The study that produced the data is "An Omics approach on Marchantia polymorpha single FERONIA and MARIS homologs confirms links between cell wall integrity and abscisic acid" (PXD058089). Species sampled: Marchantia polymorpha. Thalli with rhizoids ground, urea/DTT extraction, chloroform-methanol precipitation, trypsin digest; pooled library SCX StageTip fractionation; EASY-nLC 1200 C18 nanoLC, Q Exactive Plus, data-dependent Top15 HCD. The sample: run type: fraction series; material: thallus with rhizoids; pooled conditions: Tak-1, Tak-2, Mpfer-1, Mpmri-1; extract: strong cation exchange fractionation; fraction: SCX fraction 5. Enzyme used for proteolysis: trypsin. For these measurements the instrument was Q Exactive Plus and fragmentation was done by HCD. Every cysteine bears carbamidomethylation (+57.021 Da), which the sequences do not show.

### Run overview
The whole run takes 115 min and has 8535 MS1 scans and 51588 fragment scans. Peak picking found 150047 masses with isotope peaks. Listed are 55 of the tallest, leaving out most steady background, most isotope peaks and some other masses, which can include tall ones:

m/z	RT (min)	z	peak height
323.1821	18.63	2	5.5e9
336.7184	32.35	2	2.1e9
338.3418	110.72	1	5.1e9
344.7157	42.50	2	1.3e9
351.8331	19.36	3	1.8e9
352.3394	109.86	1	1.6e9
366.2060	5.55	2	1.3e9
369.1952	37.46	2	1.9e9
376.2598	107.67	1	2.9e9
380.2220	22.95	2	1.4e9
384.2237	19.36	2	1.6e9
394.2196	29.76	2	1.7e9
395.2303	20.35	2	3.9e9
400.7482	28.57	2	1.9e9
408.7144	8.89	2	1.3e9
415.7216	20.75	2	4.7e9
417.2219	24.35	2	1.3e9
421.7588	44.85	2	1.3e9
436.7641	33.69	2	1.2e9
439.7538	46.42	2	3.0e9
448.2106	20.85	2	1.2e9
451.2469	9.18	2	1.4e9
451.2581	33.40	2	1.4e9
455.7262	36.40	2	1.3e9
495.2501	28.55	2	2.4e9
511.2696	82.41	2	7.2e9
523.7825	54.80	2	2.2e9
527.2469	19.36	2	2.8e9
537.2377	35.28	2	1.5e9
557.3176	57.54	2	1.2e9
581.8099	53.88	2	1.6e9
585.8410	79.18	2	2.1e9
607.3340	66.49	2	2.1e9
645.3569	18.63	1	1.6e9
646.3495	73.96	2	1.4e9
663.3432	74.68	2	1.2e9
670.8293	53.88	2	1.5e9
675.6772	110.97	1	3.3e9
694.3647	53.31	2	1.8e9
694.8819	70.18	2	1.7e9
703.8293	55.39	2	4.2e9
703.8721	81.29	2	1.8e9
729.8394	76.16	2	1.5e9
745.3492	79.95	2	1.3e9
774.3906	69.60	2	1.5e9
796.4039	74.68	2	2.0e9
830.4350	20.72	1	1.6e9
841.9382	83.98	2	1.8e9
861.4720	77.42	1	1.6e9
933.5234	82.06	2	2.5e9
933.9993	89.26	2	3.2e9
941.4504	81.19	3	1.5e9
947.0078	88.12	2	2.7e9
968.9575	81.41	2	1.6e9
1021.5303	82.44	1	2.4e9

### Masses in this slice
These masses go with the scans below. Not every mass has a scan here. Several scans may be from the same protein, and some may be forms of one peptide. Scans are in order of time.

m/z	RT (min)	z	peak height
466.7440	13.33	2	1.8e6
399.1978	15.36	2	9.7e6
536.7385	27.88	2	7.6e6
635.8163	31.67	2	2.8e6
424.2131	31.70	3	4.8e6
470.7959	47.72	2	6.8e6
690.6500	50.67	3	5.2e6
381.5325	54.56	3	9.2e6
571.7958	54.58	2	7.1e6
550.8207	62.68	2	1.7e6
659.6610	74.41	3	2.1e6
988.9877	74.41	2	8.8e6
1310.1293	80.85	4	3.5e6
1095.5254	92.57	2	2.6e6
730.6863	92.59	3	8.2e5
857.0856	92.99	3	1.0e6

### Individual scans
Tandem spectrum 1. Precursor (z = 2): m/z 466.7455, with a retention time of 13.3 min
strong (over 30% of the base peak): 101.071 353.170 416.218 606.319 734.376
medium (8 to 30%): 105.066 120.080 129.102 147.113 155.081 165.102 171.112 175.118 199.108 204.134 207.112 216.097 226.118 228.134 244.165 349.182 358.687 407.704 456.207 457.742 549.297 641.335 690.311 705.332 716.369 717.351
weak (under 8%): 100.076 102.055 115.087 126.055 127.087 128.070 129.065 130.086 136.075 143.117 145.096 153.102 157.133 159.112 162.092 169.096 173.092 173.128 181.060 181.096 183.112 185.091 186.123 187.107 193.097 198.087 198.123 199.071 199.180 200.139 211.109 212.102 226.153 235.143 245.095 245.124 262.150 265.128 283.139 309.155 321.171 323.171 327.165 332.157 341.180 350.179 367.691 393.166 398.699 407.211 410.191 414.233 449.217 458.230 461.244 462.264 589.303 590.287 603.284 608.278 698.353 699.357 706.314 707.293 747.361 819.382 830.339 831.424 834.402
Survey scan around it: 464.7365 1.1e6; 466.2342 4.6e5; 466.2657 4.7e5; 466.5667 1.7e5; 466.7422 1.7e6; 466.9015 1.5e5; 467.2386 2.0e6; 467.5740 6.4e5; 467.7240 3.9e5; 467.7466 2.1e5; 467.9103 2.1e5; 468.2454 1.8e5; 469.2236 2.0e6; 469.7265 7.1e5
Fragment assignments: 175.12 -> y1 +R, 262.15 -> y2 +S, 349.18 -> y3 +S, 462.26 -> y4 +I, 549.30 -> y5 +S, 606.32 -> y6 +G, 734.38 -> y7 +Q, 367.69 -> y7^2, 831.42 -> y8 +P, 416.22 -> y8^2, 199.11 -> b2 +TP, 327.17 -> b3 +Q, 245.12 -> y2-17, 332.16 -> y3-17, 716.37 -> y7-18, 717.35 -> y7-17, 358.69 -> y7-18^2, 407.21 -> y8-18^2, 407.70 -> y8-17^2, 181.10 -> b2-18, 309.16 -> b3-18, 171.11 -> a2, 457.74 -> p-18^2, 458.23 -> p-17^2, 198.12 -> internal PQ-28, 226.12 -> internal PQ, 283.14 -> internal PQG, 101.07 -> imm Q
Candidate: TPQGSISSR
Assignment confidence: 0.99
Close rivals: -

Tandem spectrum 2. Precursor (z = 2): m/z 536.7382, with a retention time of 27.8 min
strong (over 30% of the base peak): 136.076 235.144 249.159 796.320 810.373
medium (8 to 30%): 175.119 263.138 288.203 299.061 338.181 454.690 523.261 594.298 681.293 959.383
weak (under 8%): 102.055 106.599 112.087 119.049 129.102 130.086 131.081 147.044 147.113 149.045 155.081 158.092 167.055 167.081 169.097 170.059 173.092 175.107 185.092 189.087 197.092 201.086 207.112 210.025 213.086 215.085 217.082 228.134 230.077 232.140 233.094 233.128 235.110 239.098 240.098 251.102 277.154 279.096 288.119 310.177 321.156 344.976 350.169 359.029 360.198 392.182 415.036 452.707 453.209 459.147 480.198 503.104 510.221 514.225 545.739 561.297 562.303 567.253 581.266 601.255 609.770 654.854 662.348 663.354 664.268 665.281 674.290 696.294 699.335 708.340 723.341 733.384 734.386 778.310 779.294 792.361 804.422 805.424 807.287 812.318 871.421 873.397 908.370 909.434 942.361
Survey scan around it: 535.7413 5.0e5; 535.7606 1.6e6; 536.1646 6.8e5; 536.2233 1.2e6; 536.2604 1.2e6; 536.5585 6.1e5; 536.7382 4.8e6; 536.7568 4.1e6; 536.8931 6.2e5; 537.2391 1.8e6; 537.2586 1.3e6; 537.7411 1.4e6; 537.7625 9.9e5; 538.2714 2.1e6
Fragment assignments: 175.12 -> y1 +R, 338.18 -> y2 +Y, 453.21 -> y3 +D, 567.25 -> y4 +N, 681.29 -> y5 +N, 796.32 -> y6 +D, 959.38 -> y7 +Y, 480.20 -> y7^2, 277.15 -> b2 +LY, 392.18 -> b3 +D, 158.09 -> y1-17, 321.16 -> y2-17, 664.27 -> y5-17, 778.31 -> y6-18, 779.29 -> y6-17, 942.36 -> y7-17, 249.16 -> a2, 230.08 -> internal DN, 251.10 -> internal YD-28, 279.10 -> internal YD, 459.15 -> internal DNND, 112.09 -> imm R-17, 136.08 -> imm Y
Candidate: LYDNNDYR
Assignment confidence: 0.99
Close rivals: -

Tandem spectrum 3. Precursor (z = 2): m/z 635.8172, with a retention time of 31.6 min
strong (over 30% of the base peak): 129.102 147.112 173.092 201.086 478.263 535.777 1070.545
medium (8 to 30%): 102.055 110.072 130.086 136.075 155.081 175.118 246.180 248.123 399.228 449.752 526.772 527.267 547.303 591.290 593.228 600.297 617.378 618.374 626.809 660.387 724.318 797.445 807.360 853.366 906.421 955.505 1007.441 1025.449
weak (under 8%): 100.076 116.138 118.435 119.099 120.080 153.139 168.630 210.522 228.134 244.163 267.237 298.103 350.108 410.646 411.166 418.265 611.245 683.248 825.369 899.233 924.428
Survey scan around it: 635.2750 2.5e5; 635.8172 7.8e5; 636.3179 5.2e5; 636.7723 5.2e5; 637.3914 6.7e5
Fragment assignments: 147.11 -> y1 +K, 246.18 -> y2 +V, 418.27 -> y4 +AT, 547.30 -> y5 +E, 660.39 -> y6 +L, 797.45 -> y7 +H, 399.23 -> y7^2, 449.75 -> y8^2 +T, 478.26 -> y9^2 +G, 1070.55 -> y10 +N(+0.98), 535.78 -> y10^2, 600.30 -> y11^2 +E, 201.09 -> b2 +AE, 611.25 -> b6, 724.32 -> b7 +L, 853.37 -> b8 +E, 1025.45 -> b10 +AT, 129.10 -> y1-18, 130.09 -> y1-17, 526.77 -> y10-18^2, 527.27 -> y10-17^2, 591.29 -> y11-18^2, 298.10 -> b3-18, 593.23 -> b6-18, 1007.44 -> b10-18, 173.09 -> a2, 825.37 -> a8, 626.81 -> p-18^2, 102.06 -> imm E, 110.07 -> imm H
Candidate: AEN(+0.98)GTHLEATVK
Assignment confidence: 0.99
Close rivals: -

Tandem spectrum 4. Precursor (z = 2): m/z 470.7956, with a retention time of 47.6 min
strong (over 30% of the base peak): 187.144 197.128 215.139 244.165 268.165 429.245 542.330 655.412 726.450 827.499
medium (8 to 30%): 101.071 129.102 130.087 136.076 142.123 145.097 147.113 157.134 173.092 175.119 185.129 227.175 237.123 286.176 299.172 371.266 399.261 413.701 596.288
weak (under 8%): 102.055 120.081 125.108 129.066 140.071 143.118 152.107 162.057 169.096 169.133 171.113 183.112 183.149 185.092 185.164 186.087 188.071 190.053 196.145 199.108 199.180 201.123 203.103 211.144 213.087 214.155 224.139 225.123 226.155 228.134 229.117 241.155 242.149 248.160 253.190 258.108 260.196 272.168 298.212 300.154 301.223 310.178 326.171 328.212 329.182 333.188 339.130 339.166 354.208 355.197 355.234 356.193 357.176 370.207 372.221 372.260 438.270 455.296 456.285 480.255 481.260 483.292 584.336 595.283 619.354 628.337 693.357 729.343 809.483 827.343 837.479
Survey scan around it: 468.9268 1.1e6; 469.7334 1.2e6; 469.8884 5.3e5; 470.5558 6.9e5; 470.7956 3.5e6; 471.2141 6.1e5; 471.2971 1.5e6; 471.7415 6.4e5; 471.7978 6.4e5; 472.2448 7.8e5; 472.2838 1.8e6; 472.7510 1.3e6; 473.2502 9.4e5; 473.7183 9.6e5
Fragment assignments: 147.11 -> y1 +K, 244.17 -> y2 +P, 372.22 -> y3 +Q, 429.25 -> y4 +G, 542.33 -> y5 +I, 655.41 -> y6 +L, 328.21 -> y6^2, 726.45 -> y7 +A, 827.50 -> y8 +T, 215.14 -> b2 +IT, 286.18 -> b3 +A, 399.26 -> b4 +L, 129.10 -> y1-18, 130.09 -> y1-17, 226.16 -> y2-18, 355.20 -> y3-17, 809.48 -> y8-18, 197.13 -> b2-18, 268.17 -> b3-18, 187.14 -> a2, 371.27 -> a4, 143.12 -> internal IG-28, 145.10 -> internal TA-28, 157.13 -> internal AL-28, 171.11 -> internal IG, 173.09 -> internal TA, 185.13 -> internal AL, 186.09 -> internal GQ, 199.18 -> internal LI-28, 227.18 -> internal LI, 298.21 -> internal ALI, 299.17 -> internal IGQ, 355.23 -> internal ALIG, 101.07 -> imm Q
Candidate: ITALIGQPK
Assignment confidence: 0.99
Close rivals: -

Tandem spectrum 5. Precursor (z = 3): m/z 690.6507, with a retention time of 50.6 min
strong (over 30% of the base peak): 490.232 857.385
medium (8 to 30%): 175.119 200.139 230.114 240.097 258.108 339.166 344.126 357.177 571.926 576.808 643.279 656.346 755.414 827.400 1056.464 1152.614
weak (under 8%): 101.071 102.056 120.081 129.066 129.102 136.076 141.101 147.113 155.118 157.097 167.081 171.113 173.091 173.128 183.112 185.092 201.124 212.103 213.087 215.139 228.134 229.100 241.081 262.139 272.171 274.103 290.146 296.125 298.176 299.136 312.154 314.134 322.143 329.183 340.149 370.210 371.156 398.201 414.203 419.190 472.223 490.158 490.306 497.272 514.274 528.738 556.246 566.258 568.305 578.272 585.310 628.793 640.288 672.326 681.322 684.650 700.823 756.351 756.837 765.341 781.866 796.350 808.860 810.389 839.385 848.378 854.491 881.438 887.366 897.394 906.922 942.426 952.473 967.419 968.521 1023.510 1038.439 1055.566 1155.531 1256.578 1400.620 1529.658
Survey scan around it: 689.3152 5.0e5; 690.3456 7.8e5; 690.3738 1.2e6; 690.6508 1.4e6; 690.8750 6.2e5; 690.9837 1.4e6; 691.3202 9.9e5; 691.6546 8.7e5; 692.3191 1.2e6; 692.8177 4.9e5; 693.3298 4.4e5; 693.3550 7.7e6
Fragment assignments: 175.12 -> y1 +R, 290.15 -> y2 +D, 419.19 -> y3 +E, 556.25 -> y4 +H, 643.28 -> y5 +S, 322.14 -> y5^2, 827.40 -> y7 +AI, 414.20 -> y7^2, 942.43 -> y8 +D, 1056.46 -> y9 +N, 528.74 -> y9^2, 1155.53 -> y10 +V, 578.27 -> y10^2, 1256.58 -> y11 +T, 628.79 -> y11^2, 700.82 -> y13^2 +GS, 765.34 -> y14^2 +E, 808.86 -> y15^2 +S, 857.39 -> y16^2 +P, 571.93 -> y16^3, 906.92 -> y17^2 +V, 258.11 -> b2 +QE, 357.18 -> b3 +V, 756.84 -> y14-17^2, 848.38 -> y16-18^2, 240.10 -> b2-18, 241.08 -> b2-17, 339.17 -> b3-18, 340.15 -> b3-17, 796.35 -> b8-18, 897.39 -> b9-18, 101.07 -> a1, 230.11 -> a2, 329.18 -> a3, 684.65 -> p-18^3, 157.10 -> internal PS-28, 167.08 -> internal PS-18, 173.13 -> internal TV-28, 183.11 -> internal TV-18, 185.09 -> internal PS, 201.12 -> internal TV, 274.10 -> internal SEG, 296.13 -> internal PSE-18, 314.13 -> internal PSE, 371.16 -> internal PSEG, 102.06 -> imm E
Candidate: QEVPSEGSTVNDAISHEDR
Assignment confidence: 0.99
Close rivals: -
Likely also present: NIPSNVVAAGNPAR (2+), giving 228.13 -> b2, 514.27 -> y5, 585.31 -> y6, 656.35 -> y7, 755.41 -> y8, 968.52 -> y10, 1152.61 -> y12

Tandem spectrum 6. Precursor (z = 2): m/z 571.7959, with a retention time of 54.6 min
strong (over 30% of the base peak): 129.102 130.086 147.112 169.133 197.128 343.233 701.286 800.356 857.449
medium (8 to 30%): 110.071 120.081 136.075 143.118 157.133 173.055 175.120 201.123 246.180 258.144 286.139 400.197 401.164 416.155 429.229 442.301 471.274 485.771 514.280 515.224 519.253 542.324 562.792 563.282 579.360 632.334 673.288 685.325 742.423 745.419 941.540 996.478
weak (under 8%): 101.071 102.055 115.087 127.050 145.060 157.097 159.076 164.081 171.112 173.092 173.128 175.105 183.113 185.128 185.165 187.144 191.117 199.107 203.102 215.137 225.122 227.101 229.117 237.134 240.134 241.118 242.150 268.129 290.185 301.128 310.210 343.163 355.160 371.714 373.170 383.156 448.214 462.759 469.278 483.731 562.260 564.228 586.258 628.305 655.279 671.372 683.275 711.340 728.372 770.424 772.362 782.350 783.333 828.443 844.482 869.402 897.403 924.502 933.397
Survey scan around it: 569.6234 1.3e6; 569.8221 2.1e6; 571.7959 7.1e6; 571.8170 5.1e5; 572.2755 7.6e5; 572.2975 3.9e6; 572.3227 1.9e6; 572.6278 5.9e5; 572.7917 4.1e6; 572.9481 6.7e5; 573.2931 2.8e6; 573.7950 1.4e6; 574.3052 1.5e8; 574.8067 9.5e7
Fragment assignments: 147.11 -> y1 +K, 246.18 -> y2 +V, 343.23 -> y3 +P, 442.30 -> y4 +V, 579.36 -> y5 +H, 290.19 -> y5^2, 742.42 -> y6 +Y, 371.71 -> y6^2, 857.45 -> y7 +D, 429.23 -> y7^2, 485.77 -> y8^2 +L, 514.28 -> y9^2 +G, 173.06 -> b2 +N(+0.98)G, 286.14 -> b3 +L, 401.16 -> b4 +D, 564.23 -> b5 +Y, 701.29 -> b6 +H, 800.36 -> b7 +V, 897.40 -> b8 +P, 996.48 -> b9 +V, 129.10 -> y1-18, 130.09 -> y1-17, 268.13 -> b3-18, 383.16 -> b4-18, 683.28 -> b6-18, 782.35 -> b7-18, 783.33 -> b7-17, 145.06 -> a2, 258.14 -> a3, 373.17 -> a4, 673.29 -> a6, 772.36 -> a7, 562.79 -> p-18^2, 563.28 -> p-17^2, 143.12 -> internal GL-28, 169.13 -> internal VP-28, 171.11 -> internal GL, 197.13 -> internal VP, 201.12 -> internal LD-28, 229.12 -> internal LD, 237.13 -> internal HV, 301.13 -> internal YH, 400.20 -> internal YHV, 416.16 -> internal DYH, 515.22 -> internal DYHV, 110.07 -> imm H, 136.08 -> imm Y
Candidate: N(+0.98)GLDYHVPVK
Assignment confidence: 0.99
Close rivals: -

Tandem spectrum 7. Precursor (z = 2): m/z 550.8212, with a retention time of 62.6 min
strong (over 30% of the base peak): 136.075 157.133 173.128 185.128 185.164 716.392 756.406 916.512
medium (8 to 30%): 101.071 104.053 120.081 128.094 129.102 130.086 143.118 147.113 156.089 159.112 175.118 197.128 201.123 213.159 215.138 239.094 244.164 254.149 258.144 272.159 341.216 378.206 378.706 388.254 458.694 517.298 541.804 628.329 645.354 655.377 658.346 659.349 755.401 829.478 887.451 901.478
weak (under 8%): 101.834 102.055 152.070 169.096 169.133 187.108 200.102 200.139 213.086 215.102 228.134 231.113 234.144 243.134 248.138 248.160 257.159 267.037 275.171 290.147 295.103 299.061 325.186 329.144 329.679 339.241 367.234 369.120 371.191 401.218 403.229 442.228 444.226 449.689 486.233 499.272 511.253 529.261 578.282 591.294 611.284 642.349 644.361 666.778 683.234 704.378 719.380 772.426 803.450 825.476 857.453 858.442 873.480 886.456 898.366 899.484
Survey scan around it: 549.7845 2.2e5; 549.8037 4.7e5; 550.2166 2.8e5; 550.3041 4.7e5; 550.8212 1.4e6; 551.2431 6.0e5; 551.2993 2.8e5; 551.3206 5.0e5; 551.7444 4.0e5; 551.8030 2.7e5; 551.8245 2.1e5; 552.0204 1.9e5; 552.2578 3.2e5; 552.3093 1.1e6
Fragment assignments: 147.11 -> y1 +K, 275.17 -> y2 +Q, 388.25 -> y3 +L, 517.30 -> y4 +E, 645.35 -> y5 +Q, 716.39 -> y6 +A, 829.48 -> y7 +L, 916.51 -> y8 +S, 185.13 -> b2 +AL, 272.16 -> b3 +S, 129.10 -> y1-18, 130.09 -> y1-17, 257.16 -> y2-18, 258.14 -> y2-17, 628.33 -> y5-17, 899.48 -> y8-17, 254.15 -> b3-18, 367.23 -> b4-18, 157.13 -> a2, 244.16 -> a3, 329.14 -> internal AQE, 371.19 -> internal QEL, 442.23 -> internal LAQE, 101.07 -> imm Q, 102.06 -> imm E
Candidate: ALSLAQELQK
Assignment confidence: 0.99
Close rivals: -

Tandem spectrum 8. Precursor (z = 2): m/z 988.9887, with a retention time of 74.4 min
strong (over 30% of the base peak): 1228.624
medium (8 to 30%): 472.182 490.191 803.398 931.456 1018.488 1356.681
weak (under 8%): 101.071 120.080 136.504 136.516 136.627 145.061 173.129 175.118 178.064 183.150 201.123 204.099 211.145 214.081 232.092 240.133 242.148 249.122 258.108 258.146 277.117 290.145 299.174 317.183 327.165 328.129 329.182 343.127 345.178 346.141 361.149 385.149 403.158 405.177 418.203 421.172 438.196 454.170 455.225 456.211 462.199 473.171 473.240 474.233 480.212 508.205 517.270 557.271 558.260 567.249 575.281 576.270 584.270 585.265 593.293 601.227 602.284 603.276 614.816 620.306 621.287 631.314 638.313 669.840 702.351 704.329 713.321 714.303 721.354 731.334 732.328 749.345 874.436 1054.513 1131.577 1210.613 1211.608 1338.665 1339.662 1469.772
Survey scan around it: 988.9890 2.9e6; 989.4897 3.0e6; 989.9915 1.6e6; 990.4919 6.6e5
Fragment assignments: 175.12 -> y1 +R, 290.15 -> y2 +D, 418.20 -> y3 +Q, 517.27 -> y4 +V, 631.31 -> y5 +N, 702.35 -> y6 +A, 803.40 -> y7 +T, 874.44 -> y8 +A, 931.46 -> y9 +G, 1018.49 -> y10 +S, 1131.58 -> y11 +L, 1228.62 -> y12 +P, 614.82 -> y12^2, 1356.68 -> y13 +Q, 1469.77 -> y14 +L, 277.12 -> b2 +EF, 421.17 -> b4 +SG, 508.21 -> b5 +S, 621.29 -> b6 +L, 749.35 -> b7 +Q, 1210.61 -> y12-18, 1211.61 -> y12-17, 1338.67 -> y13-18, 1339.66 -> y13-17, 669.84 -> y13-18^2, 346.14 -> b3-18, 403.16 -> b4-18, 490.19 -> b5-18, 603.28 -> b6-18, 731.33 -> b7-18, 249.12 -> a2, 593.29 -> a6, 721.35 -> a7, 145.06 -> internal SG, 173.13 -> internal SL-28, 183.15 -> internal PL-28, 201.12 -> internal SL, 211.15 -> internal PL, 214.08 -> internal SGS-18, 232.09 -> internal SGS, 240.13 -> internal GSL-18, 242.15 -> internal LQ, 258.15 -> internal GSL, 329.18 -> internal SLQ, 345.18 -> internal SGSL, 101.07 -> imm Q, 120.08 -> imm F
Candidate: EFSGSLQPLSGATANVQDR
Assignment confidence: 0.99
Close rivals: -

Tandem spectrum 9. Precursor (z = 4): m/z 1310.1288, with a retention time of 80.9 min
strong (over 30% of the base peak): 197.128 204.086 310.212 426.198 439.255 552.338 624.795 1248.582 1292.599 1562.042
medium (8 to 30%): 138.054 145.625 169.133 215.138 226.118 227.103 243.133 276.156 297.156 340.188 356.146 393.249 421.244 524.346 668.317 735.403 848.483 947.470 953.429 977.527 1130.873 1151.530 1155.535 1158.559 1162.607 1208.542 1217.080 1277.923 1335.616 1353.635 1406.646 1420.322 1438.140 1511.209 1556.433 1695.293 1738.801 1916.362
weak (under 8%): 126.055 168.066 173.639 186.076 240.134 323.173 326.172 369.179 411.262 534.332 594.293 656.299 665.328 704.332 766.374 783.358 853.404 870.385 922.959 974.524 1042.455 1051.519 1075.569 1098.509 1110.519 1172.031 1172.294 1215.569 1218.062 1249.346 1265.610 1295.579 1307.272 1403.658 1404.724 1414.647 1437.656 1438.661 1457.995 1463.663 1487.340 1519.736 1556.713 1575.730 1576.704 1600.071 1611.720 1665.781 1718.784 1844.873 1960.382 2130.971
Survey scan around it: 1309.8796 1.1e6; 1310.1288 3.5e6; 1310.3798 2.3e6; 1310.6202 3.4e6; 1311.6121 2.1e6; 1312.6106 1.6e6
Fragment assignments: none
Candidate: unidentified

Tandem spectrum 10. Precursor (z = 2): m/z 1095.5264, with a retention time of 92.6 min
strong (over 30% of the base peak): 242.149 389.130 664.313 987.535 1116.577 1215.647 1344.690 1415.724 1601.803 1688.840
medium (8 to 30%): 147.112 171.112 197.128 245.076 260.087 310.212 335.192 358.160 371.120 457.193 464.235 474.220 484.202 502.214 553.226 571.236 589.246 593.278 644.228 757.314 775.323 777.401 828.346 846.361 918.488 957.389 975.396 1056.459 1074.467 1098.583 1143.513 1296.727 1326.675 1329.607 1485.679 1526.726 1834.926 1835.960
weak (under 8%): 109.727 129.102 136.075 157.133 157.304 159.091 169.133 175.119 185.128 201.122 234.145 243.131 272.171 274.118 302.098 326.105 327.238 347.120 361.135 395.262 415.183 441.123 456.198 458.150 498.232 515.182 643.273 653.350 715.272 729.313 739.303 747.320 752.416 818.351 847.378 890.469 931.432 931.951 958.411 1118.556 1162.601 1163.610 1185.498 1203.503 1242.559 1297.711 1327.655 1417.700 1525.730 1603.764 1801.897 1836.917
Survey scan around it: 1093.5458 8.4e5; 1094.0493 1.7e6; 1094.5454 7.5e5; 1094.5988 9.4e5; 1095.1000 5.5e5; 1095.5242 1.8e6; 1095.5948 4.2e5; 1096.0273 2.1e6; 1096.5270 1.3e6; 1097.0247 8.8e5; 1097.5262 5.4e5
Fragment assignments: 147.11 -> y1 +K, 234.15 -> y2 +S, 335.19 -> y3 +T, 464.24 -> y4 +E, 593.28 -> y5 +E, 664.31 -> y6 +A, 777.40 -> y7 +L, 987.54 -> y9 +PL, 1116.58 -> y10 +E, 1215.65 -> y11 +V, 1344.69 -> y12 +E, 1415.72 -> y13 +A, 1601.80 -> y14 +W, 1688.84 -> y15 +S, 260.09 -> b3 +SGD, 389.13 -> b4 +E, 502.21 -> b5 +L, 589.25 -> b6 +S, 775.32 -> b7 +W, 846.36 -> b8 +A, 975.40 -> b9 +E, 1074.47 -> b10 +V, 1203.50 -> b11 +E, 1526.73 -> b14 +PLL, 129.10 -> y1-18, 1326.68 -> y12-18, 1327.66 -> y12-17, 371.12 -> b4-18, 484.20 -> b5-18, 571.24 -> b6-18, 757.31 -> b7-18, 828.35 -> b8-18, 957.39 -> b9-18, 1056.46 -> b10-18, 1185.50 -> b11-18, 361.14 -> a4, 474.22 -> a5, 157.13 -> internal LA-28, 185.13 -> internal LA, 201.12 -> internal LS, 245.08 -> internal DE, 274.12 -> internal SW, 302.10 -> internal GDE, 358.16 -> internal DEL, 395.26 -> internal PLLA, 415.18 -> internal GDEL, 653.35 -> internal PLLAEE, 159.09 -> imm W
Candidate: SGDELSWAEVEPLLAEETSK
Assignment confidence: 0.99
Close rivals: -

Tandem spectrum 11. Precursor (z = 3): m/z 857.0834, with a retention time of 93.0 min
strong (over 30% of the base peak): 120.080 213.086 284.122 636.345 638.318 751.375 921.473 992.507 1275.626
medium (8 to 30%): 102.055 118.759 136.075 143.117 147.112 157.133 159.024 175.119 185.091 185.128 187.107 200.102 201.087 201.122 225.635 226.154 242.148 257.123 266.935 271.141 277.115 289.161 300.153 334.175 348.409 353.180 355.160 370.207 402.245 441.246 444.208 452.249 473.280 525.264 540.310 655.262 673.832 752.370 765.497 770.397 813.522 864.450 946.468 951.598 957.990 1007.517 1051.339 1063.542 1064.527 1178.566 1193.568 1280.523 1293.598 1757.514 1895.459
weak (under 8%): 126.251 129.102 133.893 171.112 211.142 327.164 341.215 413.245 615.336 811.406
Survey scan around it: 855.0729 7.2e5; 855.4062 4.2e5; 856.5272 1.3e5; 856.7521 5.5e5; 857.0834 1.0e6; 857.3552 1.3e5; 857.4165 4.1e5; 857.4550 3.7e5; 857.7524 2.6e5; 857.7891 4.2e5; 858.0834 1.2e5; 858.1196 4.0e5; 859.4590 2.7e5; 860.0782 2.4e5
Fragment assignments: 175.12 -> y1 +R, 289.16 -> y2 +N, 402.25 -> y3 +L, 473.28 -> y4 +A, 636.35 -> y5 +Y, 751.38 -> y6 +D, 864.45 -> y7 +L, 921.47 -> y8 +G, 992.51 -> y9 +A, 1063.54 -> y10 +A, 1178.57 -> y11 +D, 1275.63 -> y12 +P, 638.32 -> y12^2, 673.83 -> y13^2 +A, 200.10 -> b2 +AQ, 257.12 -> b3 +G, 370.21 -> b4 +L, 441.25 -> b5 +A, 540.31 -> b6 +V, 946.47 -> b10, 1293.60 -> b13 +FEA, 353.18 -> b4-17, 143.12 -> internal GL-28, 157.13 -> internal LA-28, 171.11 -> internal GL, 185.09 -> internal PD-28, 185.13 -> internal LA, 201.09 -> internal EA, 213.09 -> internal PD, 242.15 -> internal GLA, 277.12 -> internal FE, 284.12 -> internal APD, 341.22 -> internal GLAV, 355.16 -> internal APDA, 525.26 -> internal PDAAGL, 102.06 -> imm E, 120.08 -> imm F, 136.08 -> imm Y
Candidate: AQGLAVN(+0.98)GFSFEAPDAAGLDYALNR isolated at M+1
Assignment confidence: 0.90
Close rivals: -

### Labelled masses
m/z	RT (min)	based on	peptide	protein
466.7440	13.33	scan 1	TPQGSISSR	RNA helicase (A0AAF6BGS3)
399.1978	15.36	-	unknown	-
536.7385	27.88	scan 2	LYDNNDYR	starch synthase (A0A176WHZ6)
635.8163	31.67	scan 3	AEN(+0.98)GTHLEATVK	starch synthase (A0A176WHZ6)
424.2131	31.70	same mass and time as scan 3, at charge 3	AEN(+0.98)GTHLEATVK	starch synthase (A0A176WHZ6)
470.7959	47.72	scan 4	ITALIGQPK	starch synthase (A0A176WHZ6)
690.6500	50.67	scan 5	QEVPSEGSTVNDAISHEDR	starch synthase (A0A176WHZ6)
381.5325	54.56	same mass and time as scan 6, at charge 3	N(+0.98)GLDYHVPVK	starch synthase (A0A176WHZ6)
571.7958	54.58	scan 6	N(+0.98)GLDYHVPVK	starch synthase (A0A176WHZ6)
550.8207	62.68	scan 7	ALSLAQELQK	RNA helicase (A0AAF6BGS3)
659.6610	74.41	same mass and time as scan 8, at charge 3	EFSGSLQPLSGATANVQDR	starch synthase (A0A176WHZ6)
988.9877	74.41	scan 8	EFSGSLQPLSGATANVQDR	starch synthase (A0A176WHZ6)
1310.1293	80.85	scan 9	unknown	-
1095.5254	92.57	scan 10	SGDELSWAEVEPLLAEETSK	starch synthase (A0A176WHZ6)
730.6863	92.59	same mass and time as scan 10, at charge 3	SGDELSWAEVEPLLAEETSK	starch synthase (A0A176WHZ6)
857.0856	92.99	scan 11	AQGLAVN(+0.98)GFSFEAPDAAGLDYALNR isolated at M+1	starch synthase (A0A176WHZ6)

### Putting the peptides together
- Scans 1 and 7: 2 peptides of RNA helicase (Mp_5g09990, A0AAF6BGS3). These scans cover residues 244-253 and 1618-1626 of its 1646 residues.
- Scans 2, 3, 4, 5, 6, 8, 10 and 11: 8 peptides of starch synthase (AXG93_4085s1320, A0A176WHZ6). These scans cover residues 93-111, 113-131, 206-225, 281-289, 525-532, 632-643, 670-679 and 1080-1104 of its 1161 residues.